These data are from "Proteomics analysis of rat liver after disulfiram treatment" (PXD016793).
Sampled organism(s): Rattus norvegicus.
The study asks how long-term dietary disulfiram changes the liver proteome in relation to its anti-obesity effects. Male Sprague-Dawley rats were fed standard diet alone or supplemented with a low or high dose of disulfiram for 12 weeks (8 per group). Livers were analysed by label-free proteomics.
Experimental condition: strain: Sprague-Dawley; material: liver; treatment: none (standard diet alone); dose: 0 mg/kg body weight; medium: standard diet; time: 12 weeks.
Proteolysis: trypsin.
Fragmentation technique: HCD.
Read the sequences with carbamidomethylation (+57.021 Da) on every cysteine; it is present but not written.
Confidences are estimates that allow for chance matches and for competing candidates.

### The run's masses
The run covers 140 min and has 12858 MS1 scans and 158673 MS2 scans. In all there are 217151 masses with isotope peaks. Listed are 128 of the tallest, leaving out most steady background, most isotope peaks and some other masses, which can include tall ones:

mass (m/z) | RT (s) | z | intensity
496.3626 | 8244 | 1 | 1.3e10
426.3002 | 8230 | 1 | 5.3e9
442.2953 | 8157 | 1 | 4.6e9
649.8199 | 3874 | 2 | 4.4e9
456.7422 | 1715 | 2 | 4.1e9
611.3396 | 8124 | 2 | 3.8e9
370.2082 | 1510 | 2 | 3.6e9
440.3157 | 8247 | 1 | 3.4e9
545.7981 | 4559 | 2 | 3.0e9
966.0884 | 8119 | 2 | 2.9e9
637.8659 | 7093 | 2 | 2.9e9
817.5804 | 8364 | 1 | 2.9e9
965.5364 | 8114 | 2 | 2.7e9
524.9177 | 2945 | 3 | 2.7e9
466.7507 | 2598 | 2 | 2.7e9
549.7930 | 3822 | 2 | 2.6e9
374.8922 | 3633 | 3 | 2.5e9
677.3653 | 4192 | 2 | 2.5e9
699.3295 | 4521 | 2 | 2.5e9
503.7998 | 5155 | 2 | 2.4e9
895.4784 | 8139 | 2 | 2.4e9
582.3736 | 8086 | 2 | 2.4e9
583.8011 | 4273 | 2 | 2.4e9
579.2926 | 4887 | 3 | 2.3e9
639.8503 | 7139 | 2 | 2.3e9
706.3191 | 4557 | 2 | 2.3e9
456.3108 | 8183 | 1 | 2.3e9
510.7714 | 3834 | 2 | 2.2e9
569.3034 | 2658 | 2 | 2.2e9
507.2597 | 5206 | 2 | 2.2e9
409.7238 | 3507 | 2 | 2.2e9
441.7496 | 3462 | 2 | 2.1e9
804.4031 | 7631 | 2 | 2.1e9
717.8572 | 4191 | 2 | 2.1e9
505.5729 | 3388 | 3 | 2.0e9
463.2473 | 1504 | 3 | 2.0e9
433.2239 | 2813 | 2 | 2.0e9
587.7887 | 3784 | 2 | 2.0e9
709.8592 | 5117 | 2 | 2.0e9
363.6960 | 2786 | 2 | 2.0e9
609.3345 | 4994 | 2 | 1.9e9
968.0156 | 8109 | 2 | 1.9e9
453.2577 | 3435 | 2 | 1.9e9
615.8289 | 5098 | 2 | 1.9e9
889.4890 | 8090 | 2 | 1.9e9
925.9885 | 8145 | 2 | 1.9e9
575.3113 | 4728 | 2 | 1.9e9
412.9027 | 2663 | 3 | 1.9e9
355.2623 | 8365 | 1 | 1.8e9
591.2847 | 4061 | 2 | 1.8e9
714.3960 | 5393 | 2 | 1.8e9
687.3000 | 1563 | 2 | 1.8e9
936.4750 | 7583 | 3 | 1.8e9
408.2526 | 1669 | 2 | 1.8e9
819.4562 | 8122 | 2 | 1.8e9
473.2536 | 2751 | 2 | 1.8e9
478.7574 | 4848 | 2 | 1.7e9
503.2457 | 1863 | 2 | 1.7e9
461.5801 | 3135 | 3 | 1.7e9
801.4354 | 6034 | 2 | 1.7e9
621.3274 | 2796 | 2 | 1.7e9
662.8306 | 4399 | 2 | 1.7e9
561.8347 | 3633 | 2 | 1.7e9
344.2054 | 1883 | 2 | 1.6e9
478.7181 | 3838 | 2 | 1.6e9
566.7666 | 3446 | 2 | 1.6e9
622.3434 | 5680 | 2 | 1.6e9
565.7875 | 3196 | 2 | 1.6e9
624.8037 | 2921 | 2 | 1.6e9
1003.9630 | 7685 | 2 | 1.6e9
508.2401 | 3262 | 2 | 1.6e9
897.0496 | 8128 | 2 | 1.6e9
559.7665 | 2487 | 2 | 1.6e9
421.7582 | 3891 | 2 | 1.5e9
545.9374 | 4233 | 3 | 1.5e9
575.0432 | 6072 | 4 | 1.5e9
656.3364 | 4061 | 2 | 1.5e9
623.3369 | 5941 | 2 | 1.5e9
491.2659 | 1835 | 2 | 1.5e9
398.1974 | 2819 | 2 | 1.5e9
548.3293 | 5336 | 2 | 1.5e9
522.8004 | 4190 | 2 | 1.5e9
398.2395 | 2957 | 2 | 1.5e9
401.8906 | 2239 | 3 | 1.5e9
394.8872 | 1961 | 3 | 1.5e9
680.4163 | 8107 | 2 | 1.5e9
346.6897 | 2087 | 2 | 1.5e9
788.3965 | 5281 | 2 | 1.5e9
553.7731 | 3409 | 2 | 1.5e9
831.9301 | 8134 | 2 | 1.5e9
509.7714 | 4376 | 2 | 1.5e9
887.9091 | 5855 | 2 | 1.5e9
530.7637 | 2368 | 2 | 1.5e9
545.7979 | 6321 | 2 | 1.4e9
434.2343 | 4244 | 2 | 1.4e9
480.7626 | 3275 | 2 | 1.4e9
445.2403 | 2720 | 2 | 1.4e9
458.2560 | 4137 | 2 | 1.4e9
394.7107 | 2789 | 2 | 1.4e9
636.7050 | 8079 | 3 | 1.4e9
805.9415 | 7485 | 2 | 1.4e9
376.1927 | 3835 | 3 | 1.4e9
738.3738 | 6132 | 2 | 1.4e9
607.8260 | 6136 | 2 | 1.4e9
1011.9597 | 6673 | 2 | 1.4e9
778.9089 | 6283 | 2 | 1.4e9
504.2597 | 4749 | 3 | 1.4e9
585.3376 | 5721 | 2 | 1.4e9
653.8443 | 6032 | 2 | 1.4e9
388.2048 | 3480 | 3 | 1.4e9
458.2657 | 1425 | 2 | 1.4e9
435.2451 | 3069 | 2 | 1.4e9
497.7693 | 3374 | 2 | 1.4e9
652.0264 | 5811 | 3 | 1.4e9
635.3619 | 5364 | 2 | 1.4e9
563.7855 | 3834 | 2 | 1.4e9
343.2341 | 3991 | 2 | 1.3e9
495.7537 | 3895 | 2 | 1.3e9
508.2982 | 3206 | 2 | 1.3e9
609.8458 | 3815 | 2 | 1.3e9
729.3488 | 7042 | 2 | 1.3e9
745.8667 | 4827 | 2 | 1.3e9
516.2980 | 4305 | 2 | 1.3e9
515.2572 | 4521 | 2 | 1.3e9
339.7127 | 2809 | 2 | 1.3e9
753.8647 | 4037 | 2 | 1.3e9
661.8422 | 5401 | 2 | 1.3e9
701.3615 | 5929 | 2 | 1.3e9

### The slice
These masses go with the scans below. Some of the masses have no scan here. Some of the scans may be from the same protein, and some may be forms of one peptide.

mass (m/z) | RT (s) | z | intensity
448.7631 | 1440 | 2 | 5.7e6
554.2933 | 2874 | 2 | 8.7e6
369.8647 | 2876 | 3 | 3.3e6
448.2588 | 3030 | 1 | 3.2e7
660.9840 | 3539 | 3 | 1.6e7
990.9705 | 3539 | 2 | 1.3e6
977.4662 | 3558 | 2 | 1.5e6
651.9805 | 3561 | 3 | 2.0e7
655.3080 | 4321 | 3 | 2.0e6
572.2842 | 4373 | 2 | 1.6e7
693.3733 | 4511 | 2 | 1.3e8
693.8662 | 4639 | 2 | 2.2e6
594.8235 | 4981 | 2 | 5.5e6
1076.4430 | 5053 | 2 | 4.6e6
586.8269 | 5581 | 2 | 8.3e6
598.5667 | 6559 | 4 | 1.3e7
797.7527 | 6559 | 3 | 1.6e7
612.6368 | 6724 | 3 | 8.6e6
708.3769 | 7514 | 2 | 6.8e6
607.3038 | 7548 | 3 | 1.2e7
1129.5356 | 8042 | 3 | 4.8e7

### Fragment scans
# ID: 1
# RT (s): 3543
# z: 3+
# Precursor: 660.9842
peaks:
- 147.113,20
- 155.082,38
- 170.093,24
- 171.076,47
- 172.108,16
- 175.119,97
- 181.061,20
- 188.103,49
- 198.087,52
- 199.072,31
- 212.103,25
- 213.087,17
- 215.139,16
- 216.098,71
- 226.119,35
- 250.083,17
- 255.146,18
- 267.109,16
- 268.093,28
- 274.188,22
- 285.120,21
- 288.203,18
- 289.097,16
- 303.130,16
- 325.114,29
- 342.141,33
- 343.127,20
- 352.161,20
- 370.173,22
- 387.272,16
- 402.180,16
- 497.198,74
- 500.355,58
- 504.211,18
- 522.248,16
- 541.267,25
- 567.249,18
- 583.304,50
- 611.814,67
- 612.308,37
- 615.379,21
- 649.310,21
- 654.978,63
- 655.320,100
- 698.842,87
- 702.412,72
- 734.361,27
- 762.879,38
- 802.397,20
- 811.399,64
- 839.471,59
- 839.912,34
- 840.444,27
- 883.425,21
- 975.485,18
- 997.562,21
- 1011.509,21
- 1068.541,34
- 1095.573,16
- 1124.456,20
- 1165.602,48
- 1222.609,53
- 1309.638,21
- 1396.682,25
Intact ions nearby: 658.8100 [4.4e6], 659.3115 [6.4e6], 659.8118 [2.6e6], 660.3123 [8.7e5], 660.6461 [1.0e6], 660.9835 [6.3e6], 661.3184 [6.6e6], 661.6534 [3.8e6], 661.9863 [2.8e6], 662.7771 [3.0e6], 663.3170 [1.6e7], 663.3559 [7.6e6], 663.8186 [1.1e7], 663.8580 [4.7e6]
Candidate: QSSGPGASSGPGGDHSDLIVR
Posterior probability: 99%
Protein: a variant or close relative of Pyrroline-5-carboxylate reductase 3 (Pycr3, A0A8I5Y6S6)
Fragment assignments: 155.08 [int GP], 175.12 [y1], 188.10 [a2], 198.09 [b2-18], 199.07 [b2-17], 212.10 [int GPG], 216.10 [b2], 226.12 [int PGA], 274.19 [y2], 285.12 [b3-18], 303.13 [b3], 342.14 [b4-18], 343.13 [b4-17], 387.27 [y3], 497.20 [b6-17], 500.36 [y4], 567.25 [b7-18], 583.30 [y11^2+], 611.81 [y12^2+], 615.38 [y5], 654.98 [precursor-18^3+], 655.32 [y13^2+], 698.84 [y14^2+], 702.41 [y6], 734.36 [y15^2+], 762.88 [y16^2+], 802.40 [y17-18^2+], 811.40 [y17^2+], 839.47 [y7], 839.91 [y18^2+], 883.43 [y19^2+], 1011.51 [y9], 1068.54 [y10], 1124.46 [b14-18], 1165.60 [y11], 1222.61 [y12], 1309.64 [y13], 1396.68 [y14]

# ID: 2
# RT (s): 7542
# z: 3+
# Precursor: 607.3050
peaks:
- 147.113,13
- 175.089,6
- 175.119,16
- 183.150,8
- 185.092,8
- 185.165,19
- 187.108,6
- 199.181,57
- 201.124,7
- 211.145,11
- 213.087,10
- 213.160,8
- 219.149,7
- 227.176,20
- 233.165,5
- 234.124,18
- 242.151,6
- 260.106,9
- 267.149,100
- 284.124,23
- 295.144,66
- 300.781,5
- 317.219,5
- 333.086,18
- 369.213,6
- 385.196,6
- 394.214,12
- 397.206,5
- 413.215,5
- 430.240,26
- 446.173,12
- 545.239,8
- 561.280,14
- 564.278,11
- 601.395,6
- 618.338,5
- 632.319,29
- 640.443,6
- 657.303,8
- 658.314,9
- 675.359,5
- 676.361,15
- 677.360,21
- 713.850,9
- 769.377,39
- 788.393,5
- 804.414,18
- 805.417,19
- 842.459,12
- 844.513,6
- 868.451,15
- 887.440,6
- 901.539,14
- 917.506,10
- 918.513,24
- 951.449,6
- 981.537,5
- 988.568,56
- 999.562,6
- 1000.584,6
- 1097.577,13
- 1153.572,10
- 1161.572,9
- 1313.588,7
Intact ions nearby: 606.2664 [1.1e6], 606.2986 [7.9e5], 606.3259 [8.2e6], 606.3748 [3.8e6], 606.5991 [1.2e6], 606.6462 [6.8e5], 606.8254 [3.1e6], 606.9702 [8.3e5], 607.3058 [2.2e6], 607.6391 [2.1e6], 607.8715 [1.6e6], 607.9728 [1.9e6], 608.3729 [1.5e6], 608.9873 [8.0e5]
Candidate: FFVLCGDLVHAMPGTR
Posterior probability: 99%
Protein: Serine/threonine-protein phosphatase CPPED1 (Cpped1, Q66H71)
Fragment assignments: 175.12 [y1], 267.15 [a2], 295.14 [b2], 333.09 [int CGD], 385.20 [y7^2+], 394.21 [b3], 413.22 [y4-17], 430.24 [y4], 446.17 [int LCGD], 561.28 [y5], 632.32 [y6], 657.30 [y12^2+], 713.85 [y13^2+], 769.38 [y7], 868.45 [y8], 981.54 [y9], 1153.57 [y11], 1313.59 [y12]

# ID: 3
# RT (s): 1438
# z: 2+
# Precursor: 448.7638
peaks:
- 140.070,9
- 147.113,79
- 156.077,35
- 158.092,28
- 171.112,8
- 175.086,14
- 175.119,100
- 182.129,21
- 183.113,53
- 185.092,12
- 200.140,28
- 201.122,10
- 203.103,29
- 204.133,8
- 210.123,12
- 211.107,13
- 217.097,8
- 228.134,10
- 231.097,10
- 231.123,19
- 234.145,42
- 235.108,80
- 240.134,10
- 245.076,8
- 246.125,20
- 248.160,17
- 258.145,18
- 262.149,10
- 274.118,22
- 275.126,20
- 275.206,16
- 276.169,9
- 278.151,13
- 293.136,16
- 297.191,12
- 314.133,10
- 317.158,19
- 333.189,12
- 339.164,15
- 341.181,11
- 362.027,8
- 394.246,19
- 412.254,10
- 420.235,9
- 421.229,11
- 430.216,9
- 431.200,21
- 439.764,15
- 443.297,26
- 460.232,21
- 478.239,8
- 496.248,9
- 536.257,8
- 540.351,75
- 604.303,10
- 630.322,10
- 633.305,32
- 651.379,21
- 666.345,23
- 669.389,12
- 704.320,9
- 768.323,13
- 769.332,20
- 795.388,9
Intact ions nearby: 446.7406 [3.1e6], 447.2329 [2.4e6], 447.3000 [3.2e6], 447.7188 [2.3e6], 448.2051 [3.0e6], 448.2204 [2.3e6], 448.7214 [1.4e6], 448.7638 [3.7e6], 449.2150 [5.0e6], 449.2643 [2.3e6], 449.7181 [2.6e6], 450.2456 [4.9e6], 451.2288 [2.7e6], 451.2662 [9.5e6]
Candidate: QVEPPAKK
Posterior probability: 95%
Protein: Pyrroline-5-carboxylate reductase 3 (Pycr3, A0A8I5Y6S6)
Fragment assignments: 147.11 [y1], 200.14 [a2], 210.12 [b2-18], 211.11 [b2-17], 228.13 [b2], 275.21 [y2], 297.19 [int PAK], 339.16 [b3-18], 394.25 [int PPAK], 443.30 [y4], 540.35 [y5], 604.30 [b6-18], 651.38 [y6-18], 669.39 [y6]

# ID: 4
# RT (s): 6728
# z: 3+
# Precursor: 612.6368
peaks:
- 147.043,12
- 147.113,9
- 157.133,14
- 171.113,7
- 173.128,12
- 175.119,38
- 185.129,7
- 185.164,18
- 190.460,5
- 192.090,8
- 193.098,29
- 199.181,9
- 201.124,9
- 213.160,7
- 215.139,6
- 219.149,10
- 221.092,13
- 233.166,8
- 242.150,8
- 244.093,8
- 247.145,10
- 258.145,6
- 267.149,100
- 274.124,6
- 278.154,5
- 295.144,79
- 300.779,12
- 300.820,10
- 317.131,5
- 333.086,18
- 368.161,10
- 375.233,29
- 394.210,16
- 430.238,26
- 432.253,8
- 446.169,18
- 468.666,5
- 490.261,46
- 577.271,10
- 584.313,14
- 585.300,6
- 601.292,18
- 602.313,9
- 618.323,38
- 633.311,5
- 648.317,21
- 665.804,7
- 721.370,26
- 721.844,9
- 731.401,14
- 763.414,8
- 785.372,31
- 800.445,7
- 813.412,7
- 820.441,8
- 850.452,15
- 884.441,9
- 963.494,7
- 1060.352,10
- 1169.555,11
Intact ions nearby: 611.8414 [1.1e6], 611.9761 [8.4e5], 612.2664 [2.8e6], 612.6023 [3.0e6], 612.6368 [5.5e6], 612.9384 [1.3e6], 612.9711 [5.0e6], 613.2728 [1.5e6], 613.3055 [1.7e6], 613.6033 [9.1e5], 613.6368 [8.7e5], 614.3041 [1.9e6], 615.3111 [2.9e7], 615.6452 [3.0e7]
Compared with scan 2, the neutral mass is about 16.00 Da heavier. Shared peaks include scan 2's b2, b3, y1 and y4. Moved by the same mass: scan 2's y5 to 577.27, y6 to 648.32, y7 to 785.37, y8 to 884.44, y11 to 1169.56.
Candidate: FFVLCGDLVHAM[+15.9949]PGTR
Posterior probability: 99%
Protein: Serine/threonine-protein phosphatase CPPED1 (Cpped1, Q66H71)
Fragment assignments: 175.12 [y1], 185.16 [int VL-28], 213.16 [int VL], 219.15 [int FV-28], 247.15 [int FV], 267.15 [a2], 295.14 [b2], 333.09 [int CGD], 394.21 [b3], 430.24 [y4], 446.17 [int LCGD], 490.26 [y9-18^2+], 577.27 [y5], 584.31 [y6-64], 585.30 [y11^2+], 648.32 [y6], 721.37 [y7-64], 721.84 [y13^2+], 785.37 [y7], 820.44 [y8-64], 884.44 [y8], 1169.56 [y11]

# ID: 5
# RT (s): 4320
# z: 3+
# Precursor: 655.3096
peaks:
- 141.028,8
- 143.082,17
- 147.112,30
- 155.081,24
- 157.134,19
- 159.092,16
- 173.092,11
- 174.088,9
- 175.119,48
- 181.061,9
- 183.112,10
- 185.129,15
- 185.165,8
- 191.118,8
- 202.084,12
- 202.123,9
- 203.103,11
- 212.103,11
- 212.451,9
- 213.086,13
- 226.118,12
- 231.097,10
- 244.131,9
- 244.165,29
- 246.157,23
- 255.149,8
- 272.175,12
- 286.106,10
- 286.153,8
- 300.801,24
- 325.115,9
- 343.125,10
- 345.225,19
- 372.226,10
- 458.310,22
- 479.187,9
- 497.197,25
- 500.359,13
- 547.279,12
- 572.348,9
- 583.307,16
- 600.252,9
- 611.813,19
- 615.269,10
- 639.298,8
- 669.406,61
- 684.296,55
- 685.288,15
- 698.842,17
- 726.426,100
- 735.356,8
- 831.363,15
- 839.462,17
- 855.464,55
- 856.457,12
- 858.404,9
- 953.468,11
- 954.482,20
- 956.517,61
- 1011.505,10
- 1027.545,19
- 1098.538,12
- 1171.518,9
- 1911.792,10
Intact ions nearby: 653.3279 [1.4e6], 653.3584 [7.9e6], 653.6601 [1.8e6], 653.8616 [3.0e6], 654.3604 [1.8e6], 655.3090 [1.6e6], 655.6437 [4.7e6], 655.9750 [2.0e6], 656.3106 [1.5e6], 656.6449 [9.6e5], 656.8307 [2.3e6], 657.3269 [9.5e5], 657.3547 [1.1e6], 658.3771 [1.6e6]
Compared with scan 1, this peptide measures about 17.02 Da lighter. The peaks in common include scan 1's y1, y4, y7, y9, y11^2+, y12^2+ and y14^2+. Moved by the same mass: scan 1's b3 to 286.11.
Candidate: [-17.0265]-QSSGPGASSGPGGDHSDLIVR
Posterior probability: 99%
Protein: a variant or close relative of Pyrroline-5-carboxylate reductase 3 (Pycr3, A0A8I5Y6S6)
Fragment assignments: 175.12 [y1], 181.06 [b2-18], 286.11 [b3], 325.12 [b4-18], 343.13 [b4], 479.19 [b6-18], 497.20 [b6], 500.36 [y4], 583.31 [y11^2+], 611.81 [y12^2+], 698.84 [y14^2+], 839.46 [y7], 954.48 [y8], 1011.51 [y9]

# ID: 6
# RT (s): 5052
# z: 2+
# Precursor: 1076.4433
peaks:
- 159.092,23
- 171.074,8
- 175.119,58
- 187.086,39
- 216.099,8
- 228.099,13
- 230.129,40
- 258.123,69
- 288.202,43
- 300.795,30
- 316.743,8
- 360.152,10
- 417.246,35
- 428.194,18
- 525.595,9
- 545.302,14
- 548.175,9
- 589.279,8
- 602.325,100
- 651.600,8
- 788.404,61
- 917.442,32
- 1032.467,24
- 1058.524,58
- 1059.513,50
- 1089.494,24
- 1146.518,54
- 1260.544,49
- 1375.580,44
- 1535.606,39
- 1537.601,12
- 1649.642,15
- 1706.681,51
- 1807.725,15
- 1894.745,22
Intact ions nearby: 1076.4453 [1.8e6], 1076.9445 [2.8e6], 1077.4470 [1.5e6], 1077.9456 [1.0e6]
Candidate: AWSTGNCDNGGDEWGQEIR
Posterior probability: 99%
Protein: Serine/threonine-protein phosphatase CPPED1 (Cpped1, Q66H71)
Fragment assignments: 159.09 [Imm-W], 175.12 [y1], 230.13 [a2], 258.12 [b2], 288.20 [y2], 360.15 [int STGN], 417.25 [y3], 428.19 [b4-18], 545.30 [y4], 602.33 [y5], 788.40 [y6], 917.44 [y7], 1032.47 [y8], 1089.49 [y9], 1146.52 [y10], 1260.54 [y11], 1375.58 [y12], 1535.61 [y13], 1649.64 [y14], 1706.68 [y15], 1807.73 [y16], 1894.75 [y17]

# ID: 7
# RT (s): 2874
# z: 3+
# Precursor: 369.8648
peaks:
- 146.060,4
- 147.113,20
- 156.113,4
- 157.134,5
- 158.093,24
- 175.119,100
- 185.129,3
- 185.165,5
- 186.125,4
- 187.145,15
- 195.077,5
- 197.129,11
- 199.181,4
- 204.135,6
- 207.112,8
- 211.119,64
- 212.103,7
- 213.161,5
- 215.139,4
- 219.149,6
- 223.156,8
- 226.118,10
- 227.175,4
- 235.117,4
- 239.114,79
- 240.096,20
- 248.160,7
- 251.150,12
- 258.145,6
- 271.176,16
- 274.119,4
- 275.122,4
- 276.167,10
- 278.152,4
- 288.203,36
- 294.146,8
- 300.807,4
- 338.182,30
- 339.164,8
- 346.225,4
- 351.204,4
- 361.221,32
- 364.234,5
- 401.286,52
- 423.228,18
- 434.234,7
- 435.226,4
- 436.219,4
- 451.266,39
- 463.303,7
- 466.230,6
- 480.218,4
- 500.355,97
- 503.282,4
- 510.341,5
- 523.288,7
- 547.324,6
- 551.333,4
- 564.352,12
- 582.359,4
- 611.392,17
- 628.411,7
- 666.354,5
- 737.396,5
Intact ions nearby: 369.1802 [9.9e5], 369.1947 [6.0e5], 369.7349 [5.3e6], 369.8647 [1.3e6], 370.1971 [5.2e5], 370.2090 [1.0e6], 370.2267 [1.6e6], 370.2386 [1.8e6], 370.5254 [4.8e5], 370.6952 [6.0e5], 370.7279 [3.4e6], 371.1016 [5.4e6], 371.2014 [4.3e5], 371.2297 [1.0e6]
Candidate: QELADKFTR
Posterior probability: 99%
Protein: Serine/threonine-protein phosphatase CPPED1 (Cpped1, Q66H71)
Fragment assignments: 158.09 [y1-17], 175.12 [y1], 240.10 [b2-18], 276.17 [y2], 423.23 [y3], 551.33 [y4], 666.35 [y5], 737.40 [y6]

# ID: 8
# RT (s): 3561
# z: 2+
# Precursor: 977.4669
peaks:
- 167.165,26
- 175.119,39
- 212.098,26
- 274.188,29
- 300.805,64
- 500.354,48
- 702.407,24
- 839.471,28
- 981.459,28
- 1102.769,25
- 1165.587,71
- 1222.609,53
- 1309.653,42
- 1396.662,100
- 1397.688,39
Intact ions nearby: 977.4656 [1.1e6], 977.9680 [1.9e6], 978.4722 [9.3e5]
Candidate: TSSGPGASSGPGGDHSDLIVR
Posterior probability: 90%
Protein: a variant or close relative of Pyrroline-5-carboxylate reductase 3 (Pycr3, A0A8I5Y6S6)
Fragment assignments: 175.12 [y1], 274.19 [y2], 500.35 [y4], 702.41 [y6], 839.47 [y7], 1165.59 [y11], 1222.61 [y12], 1309.65 [y13], 1396.66 [y14]

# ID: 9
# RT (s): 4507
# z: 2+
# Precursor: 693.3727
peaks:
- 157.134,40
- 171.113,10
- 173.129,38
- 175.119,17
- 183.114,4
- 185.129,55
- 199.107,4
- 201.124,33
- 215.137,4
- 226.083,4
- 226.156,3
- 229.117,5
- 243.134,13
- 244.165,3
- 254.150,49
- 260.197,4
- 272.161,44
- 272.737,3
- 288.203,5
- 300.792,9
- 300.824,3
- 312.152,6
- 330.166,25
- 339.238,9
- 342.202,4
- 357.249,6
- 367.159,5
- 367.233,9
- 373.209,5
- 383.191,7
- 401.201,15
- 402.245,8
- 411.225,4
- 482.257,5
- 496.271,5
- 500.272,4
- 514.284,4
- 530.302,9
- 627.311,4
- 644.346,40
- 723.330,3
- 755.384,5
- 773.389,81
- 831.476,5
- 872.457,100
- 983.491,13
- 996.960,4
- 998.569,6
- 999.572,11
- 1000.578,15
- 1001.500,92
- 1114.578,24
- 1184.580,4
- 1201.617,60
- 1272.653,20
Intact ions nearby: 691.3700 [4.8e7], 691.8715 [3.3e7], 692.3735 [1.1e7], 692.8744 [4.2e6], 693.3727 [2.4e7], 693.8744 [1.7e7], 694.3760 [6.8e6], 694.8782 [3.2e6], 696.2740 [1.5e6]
Candidate: IASLEVENQNLR
Posterior probability: 99%
Protein: Pyrroline-5-carboxylate reductase 3 (Pycr3, A0A8I5Y6S6)
Fragment assignments: 157.13 [a2], 173.13 [int SL-28], 175.12 [y1], 183.11 [int SL-18], 185.13 [b2], 201.12 [int SL], 215.14 [int LE-28], 229.12 [int EV], 243.13 [int LE], 244.17 [a3], 254.15 [b3-18], 272.16 [b3], 288.20 [y2], 312.15 [int SLE-18], 330.17 [int SLE], 342.20 [int LEV], 367.23 [b4-18], 401.20 [int ASLE], 402.25 [y3], 496.27 [b5-18], 514.28 [b5], 530.30 [y4], 644.35 [y5], 755.38 [y6-18], 773.39 [y6], 872.46 [y7], 983.49 [y8-18], 1001.50 [y8], 1114.58 [y9], 1184.58 [y10-17], 1201.62 [y10], 1272.65 [y11]

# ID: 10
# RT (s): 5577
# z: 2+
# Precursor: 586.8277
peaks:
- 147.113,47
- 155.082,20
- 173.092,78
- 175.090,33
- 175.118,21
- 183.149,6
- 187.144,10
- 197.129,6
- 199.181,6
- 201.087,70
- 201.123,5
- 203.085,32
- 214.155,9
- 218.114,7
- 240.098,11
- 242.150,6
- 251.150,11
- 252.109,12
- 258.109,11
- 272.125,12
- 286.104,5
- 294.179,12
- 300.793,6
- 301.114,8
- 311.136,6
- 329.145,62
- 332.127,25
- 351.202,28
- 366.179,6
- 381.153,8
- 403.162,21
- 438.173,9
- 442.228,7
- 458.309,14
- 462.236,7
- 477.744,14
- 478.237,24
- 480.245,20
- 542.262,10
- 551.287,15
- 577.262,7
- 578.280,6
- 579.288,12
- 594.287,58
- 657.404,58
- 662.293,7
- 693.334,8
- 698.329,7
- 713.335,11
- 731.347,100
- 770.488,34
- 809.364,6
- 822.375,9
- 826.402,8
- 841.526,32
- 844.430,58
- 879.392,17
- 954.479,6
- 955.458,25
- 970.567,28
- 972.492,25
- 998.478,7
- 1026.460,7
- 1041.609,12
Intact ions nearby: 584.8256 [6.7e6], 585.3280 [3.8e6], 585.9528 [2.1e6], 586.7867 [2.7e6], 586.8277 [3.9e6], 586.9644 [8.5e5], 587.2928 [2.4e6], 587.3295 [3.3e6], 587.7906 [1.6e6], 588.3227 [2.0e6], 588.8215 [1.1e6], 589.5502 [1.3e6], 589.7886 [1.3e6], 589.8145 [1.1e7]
Candidate: MAEAIAQGLIR
Posterior probability: 99%
Protein: Pyrroline-5-carboxylate reductase 3 (Pycr3, A0A8I5Y6S6)
Fragment assignments: 175.09 [a2], 175.12 [y1], 203.09 [b2], 272.13 [int AEA], 332.13 [b3], 403.16 [b4], 458.31 [y4], 657.40 [y6], 770.49 [y7], 841.53 [y8], 970.57 [y9], 1041.61 [y10]

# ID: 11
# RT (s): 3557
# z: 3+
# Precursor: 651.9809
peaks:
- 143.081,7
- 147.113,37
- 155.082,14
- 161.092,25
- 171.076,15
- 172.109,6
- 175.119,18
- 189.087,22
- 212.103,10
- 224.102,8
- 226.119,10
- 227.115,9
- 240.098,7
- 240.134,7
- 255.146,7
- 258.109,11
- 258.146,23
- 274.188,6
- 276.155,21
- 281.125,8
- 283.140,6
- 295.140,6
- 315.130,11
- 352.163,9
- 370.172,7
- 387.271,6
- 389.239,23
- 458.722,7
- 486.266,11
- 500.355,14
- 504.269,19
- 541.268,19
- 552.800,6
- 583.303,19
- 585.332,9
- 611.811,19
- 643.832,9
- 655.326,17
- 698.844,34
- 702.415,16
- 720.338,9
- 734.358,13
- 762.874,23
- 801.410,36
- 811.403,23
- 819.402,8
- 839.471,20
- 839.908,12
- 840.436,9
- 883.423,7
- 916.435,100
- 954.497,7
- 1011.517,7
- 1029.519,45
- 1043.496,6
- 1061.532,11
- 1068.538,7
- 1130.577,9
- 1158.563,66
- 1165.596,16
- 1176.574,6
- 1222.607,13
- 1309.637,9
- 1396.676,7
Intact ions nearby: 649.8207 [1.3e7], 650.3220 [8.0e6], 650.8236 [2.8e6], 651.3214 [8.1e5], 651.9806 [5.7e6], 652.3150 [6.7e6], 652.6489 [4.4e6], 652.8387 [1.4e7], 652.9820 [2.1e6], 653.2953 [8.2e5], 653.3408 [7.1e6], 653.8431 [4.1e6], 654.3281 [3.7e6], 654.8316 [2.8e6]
The same neutral mass as scan 8, at another charge and at about the same time. The peaks in common include scan 8's y2, y4, y6, y7, y11, y12, y13 and y14.
Candidate: TSSGPGASSGPGGDHSDLIVR
Posterior probability: 99%
Protein: a variant or close relative of Pyrroline-5-carboxylate reductase 3 (Pycr3, A0A8I5Y6S6)
Fragment assignments: 161.09 [a2], 171.08 [b2-18], 175.12 [y1], 189.09 [b2], 212.10 [int GPG], 226.12 [int PGA], 258.11 [b3-18], 274.19 [y2], 283.14 [int GPGA], 315.13 [b4-18], 387.27 [y3], 500.36 [y4], 583.30 [y11^2+], 611.81 [y12^2+], 655.33 [y13^2+], 698.84 [y14^2+], 702.42 [y6], 734.36 [y15^2+], 762.87 [y16^2+], 811.40 [y17^2+], 839.47 [y7], 839.91 [y18^2+], 883.42 [y19^2+], 954.50 [y8], 1011.52 [y9], 1068.54 [y10], 1165.60 [y11], 1222.61 [y12], 1309.64 [y13], 1396.68 [y14]
Another precursor seems to contribute: SRLEVTDDLEK, 2+, precursor 652.84. Ions: 147.11 [y1], 276.16 [y2], 389.24 [y3], 486.27 [b4], 504.27 [y4], 585.33 [b5], 720.34 [y6], 801.41 [b7], 819.40 [y7], 916.44 [b8], 1029.52 [b9], 1061.53 [y9], 1158.56 [b10]

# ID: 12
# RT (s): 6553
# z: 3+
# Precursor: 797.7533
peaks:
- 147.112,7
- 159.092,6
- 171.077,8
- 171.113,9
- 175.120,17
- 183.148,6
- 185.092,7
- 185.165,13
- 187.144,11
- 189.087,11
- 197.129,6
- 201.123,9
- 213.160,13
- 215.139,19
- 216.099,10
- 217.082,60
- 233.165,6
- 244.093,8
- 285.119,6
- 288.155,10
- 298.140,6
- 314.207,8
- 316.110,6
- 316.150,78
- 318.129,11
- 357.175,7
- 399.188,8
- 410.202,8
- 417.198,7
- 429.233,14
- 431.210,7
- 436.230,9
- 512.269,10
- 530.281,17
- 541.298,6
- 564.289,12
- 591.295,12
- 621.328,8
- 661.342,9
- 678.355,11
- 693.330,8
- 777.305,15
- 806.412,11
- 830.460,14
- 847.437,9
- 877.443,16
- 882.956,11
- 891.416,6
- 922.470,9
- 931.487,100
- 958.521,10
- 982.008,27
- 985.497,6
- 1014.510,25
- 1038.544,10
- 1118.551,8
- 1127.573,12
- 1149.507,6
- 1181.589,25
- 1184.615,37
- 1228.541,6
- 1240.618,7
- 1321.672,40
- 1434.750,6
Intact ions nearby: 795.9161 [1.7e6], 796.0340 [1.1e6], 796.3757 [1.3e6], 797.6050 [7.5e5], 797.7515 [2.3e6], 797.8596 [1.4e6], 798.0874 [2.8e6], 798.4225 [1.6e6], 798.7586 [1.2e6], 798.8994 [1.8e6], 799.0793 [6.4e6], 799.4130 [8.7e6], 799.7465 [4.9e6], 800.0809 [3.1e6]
Candidate: TDVLTPAGTTIHGLHALEQGGFR
Posterior probability: 99%
Protein: Pyrroline-5-carboxylate reductase 3 (Pycr3, A0A8I5Y6S6)
Fragment assignments: 171.11 [int GL], 175.12 [y1], 185.17 [int VL-28], 187.14 [int LT-28], 189.09 [a2], 197.13 [int LT-18], 213.16 [int VL], 215.14 [int LT], 217.08 [b2], 288.16 [a3], 298.14 [b3-18], 314.21 [int VLT], 316.15 [b3], 429.23 [b4], 436.23 [y4], 512.27 [b5-18], 530.28 [b5], 541.30 [int PAGTTI], 564.29 [y5], 661.34 [y12^2+], 693.33 [y6], 806.41 [y7], 847.44 [y16^2+], 877.44 [y8], 882.96 [y17^2+], 922.47 [y18-18^2+], 931.49 [y18^2+], 982.01 [y19^2+], 1014.51 [y9], 1038.54 [y20^2+], 1184.62 [y11], 1321.67 [y12], 1434.75 [y13]

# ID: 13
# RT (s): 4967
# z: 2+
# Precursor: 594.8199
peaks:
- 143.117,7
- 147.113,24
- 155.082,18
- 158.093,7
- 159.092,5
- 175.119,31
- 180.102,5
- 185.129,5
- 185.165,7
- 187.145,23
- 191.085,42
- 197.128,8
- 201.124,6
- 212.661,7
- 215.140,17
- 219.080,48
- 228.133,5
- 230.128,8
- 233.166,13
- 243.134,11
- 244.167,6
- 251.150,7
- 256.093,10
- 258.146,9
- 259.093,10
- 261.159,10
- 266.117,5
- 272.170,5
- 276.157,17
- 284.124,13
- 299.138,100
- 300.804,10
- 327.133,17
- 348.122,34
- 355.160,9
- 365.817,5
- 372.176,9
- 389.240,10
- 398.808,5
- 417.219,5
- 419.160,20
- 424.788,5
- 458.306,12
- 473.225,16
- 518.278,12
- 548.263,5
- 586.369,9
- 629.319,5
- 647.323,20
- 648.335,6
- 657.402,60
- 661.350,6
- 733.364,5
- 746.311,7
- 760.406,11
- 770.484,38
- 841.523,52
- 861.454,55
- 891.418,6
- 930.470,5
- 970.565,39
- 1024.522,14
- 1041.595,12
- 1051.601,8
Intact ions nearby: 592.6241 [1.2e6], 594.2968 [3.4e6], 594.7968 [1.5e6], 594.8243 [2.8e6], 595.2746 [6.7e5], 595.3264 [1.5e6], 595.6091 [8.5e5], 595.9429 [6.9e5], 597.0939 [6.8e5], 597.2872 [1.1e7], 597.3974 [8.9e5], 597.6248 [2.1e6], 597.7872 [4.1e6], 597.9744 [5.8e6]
Against scan 10, this peptide measures about 15.98 Da heavier. Shared peaks include scan 10's y1, y4, y6, y7, y8, y9 and y10.
Candidate: M[+15.9949]AEAIAQGLIR
Posterior probability: 90%
Protein: Pyrroline-5-carboxylate reductase 3 (Pycr3, A0A8I5Y6S6)
Fragment assignments: 155.08 [b2-64], 158.09 [y1-17], 175.12 [y1], 191.09 [a2], 219.08 [b2], 284.12 [b3-64], 348.12 [b3], 355.16 [b4-64], 419.16 [b4], 458.31 [y4], 586.37 [y5], 657.40 [y6], 770.48 [y7], 841.52 [y8], 970.57 [y9], 1041.60 [y10]

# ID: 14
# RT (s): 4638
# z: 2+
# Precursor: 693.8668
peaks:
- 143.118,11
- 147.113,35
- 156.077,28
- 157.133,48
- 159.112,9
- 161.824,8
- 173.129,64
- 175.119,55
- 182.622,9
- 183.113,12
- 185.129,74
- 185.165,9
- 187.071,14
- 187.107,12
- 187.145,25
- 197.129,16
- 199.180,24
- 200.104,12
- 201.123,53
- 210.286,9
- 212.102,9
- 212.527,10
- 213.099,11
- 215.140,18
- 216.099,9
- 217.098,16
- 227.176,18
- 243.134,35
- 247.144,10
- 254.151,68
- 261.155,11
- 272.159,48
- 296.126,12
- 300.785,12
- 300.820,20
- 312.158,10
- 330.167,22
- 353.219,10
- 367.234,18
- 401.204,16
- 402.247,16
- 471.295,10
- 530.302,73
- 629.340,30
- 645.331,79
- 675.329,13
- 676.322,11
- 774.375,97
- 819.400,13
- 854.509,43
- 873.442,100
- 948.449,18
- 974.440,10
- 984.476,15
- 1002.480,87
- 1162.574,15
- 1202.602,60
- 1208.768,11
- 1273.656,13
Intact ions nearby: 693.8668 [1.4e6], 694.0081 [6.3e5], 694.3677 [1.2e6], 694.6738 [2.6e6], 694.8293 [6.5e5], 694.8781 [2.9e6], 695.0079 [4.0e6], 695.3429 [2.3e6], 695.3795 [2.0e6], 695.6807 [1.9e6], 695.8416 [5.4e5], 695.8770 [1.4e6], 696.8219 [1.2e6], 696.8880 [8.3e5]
Relative to scan 9, the neutral mass is about 0.99 Da heavier. The peaks in common include scan 9's b2, b3, y1, y3 and y4. Moved by the same mass: that scan's y5 to 645.33, y6 to 774.38, y7 to 873.44, y8 to 1002.48, y10 to 1202.60.
Candidate: IASLEVEN[+0.9840]QNLR
Posterior probability: 95%
Protein: Pyrroline-5-carboxylate reductase 3 (Pycr3, A0A8I5Y6S6)
Fragment assignments: 157.13 [a2], 173.13 [int SL-28], 175.12 [y1], 183.11 [int SL-18], 185.13 [b2], 201.12 [int SL], 215.14 [int LE-28], 243.13 [int LE], 254.15 [b3-18], 272.16 [b3], 312.16 [int SLE-18], 330.17 [int SLE], 367.23 [b4-18], 401.20 [int ASLE], 402.25 [y3], 530.30 [y4], 645.33 [y5], 774.38 [y6], 873.44 [y7], 984.48 [y8-18], 1002.48 [y8], 1202.60 [y10]

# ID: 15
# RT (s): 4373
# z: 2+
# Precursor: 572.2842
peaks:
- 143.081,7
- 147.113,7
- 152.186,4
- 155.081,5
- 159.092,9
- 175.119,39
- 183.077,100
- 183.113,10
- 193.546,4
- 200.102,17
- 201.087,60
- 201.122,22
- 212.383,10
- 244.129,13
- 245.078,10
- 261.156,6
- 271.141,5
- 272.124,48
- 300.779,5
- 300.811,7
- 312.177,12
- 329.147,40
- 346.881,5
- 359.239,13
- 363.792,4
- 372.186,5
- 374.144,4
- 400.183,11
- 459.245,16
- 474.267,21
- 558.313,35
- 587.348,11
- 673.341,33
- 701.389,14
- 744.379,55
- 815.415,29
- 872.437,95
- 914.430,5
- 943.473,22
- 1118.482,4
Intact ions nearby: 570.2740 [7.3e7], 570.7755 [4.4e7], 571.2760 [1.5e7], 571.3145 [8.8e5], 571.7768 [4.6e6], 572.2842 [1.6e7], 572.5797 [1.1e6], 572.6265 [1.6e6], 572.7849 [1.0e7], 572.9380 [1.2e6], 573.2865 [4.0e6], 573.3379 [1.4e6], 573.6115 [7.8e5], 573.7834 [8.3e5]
Candidate: [+42.0106]-SAAGAADVFHR
Posterior probability: 90%
Protein: Serine/threonine-protein phosphatase CPPED1 (Cpped1, Q66H71)
Fragment assignments: 143.08 [int AA], 175.12 [y1], 183.08 [b2-18], 200.10 [int AAG], 201.09 [b2], 244.13 [a3], 271.14 [int AAGA], 272.12 [b3], 312.18 [y2], 329.15 [b4], 372.19 [a5], 400.18 [b5], 459.25 [y3], 558.31 [y4], 673.34 [y5], 744.38 [y6], 815.42 [y7], 872.44 [y8], 943.47 [y9]

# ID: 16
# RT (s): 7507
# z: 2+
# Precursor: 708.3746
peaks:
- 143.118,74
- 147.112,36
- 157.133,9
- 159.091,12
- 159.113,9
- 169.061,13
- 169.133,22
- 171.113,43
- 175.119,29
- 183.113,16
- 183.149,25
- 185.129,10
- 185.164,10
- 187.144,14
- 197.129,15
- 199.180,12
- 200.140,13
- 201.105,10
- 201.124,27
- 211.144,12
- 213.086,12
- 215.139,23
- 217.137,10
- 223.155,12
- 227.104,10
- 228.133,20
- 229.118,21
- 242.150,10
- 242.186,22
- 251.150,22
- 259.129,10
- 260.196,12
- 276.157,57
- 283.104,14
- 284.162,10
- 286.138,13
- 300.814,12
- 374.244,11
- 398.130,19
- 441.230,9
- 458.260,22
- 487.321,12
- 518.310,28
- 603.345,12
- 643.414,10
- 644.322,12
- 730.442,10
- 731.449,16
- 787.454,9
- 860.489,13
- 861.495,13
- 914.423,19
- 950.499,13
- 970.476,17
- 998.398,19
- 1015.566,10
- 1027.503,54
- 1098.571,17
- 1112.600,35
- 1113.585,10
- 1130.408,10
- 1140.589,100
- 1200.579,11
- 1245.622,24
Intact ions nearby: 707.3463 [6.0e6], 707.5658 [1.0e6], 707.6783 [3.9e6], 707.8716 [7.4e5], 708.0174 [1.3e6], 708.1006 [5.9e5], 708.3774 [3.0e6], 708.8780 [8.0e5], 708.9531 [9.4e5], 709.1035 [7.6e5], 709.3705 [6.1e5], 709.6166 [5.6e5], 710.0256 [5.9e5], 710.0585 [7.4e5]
Candidate: GLDDDLRELLKE
Posterior probability: 99%
Protein: Serine/threonine-protein phosphatase CPPED1 (Cpped1, Q66H71)
Fragment assignments: 143.12 [a2], 171.11 [b2], 259.13 [y2-17], 276.16 [y2], 286.14 [b3], 787.45 [y6], 914.42 [b8], 1015.57 [y8], 1027.50 [b9], 1112.60 [y9-18], 1113.59 [y9-17], 1140.59 [b10], 1245.62 [y10]

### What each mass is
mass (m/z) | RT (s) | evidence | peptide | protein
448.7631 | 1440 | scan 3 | QVEPPAKK | Pycr3
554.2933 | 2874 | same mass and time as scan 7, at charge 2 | QELADKFTR | Cpped1
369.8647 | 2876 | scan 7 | QELADKFTR | Cpped1
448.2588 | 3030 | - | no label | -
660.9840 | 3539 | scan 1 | QSSGPGASSGPGGDHSDLIVR | a variant or close relative of Pycr3
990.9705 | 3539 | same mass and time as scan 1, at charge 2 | QSSGPGASSGPGGDHSDLIVR | a variant or close relative of Pycr3
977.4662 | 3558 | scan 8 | TSSGPGASSGPGGDHSDLIVR | a variant or close relative of Pycr3
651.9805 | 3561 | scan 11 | TSSGPGASSGPGGDHSDLIVR | a variant or close relative of Pycr3
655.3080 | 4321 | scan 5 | [-17.0265]-QSSGPGASSGPGGDHSDLIVR | a variant or close relative of Pycr3
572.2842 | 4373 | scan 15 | [+42.0106]-SAAGAADVFHR | Cpped1
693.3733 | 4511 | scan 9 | IASLEVENQNLR | Pycr3
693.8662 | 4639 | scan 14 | IASLEVEN[+0.9840]QNLR | Pycr3
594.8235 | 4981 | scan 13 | M[+15.9949]AEAIAQGLIR | Pycr3
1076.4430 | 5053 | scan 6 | AWSTGNCDNGGDEWGQEIR | Cpped1
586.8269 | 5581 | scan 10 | MAEAIAQGLIR | Pycr3
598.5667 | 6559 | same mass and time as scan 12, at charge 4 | TDVLTPAGTTIHGLHALEQGGFR | Pycr3
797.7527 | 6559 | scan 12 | TDVLTPAGTTIHGLHALEQGGFR | Pycr3
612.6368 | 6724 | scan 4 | FFVLCGDLVHAM[+15.9949]PGTR | Cpped1
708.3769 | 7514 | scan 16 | GLDDDLRELLKE | Cpped1
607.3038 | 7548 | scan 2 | FFVLCGDLVHAMPGTR | Cpped1
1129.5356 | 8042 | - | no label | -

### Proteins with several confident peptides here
- Scans 1, 3, 5, 8, 9, 10, 11, 12, 13 and 14: 6 peptides of Pyrroline-5-carboxylate reductase 3 (Pycr3, A0A8I5Y6S6) or of its close relatives.
- Scans 2, 4, 6, 7, 15 and 16: 5 peptides of Serine/threonine-protein phosphatase CPPED1 (Cpped1, Q66H71). These scans cover residues 2-12, 48-66, 84-99, 228-236 and 301-312 of its 312 residues.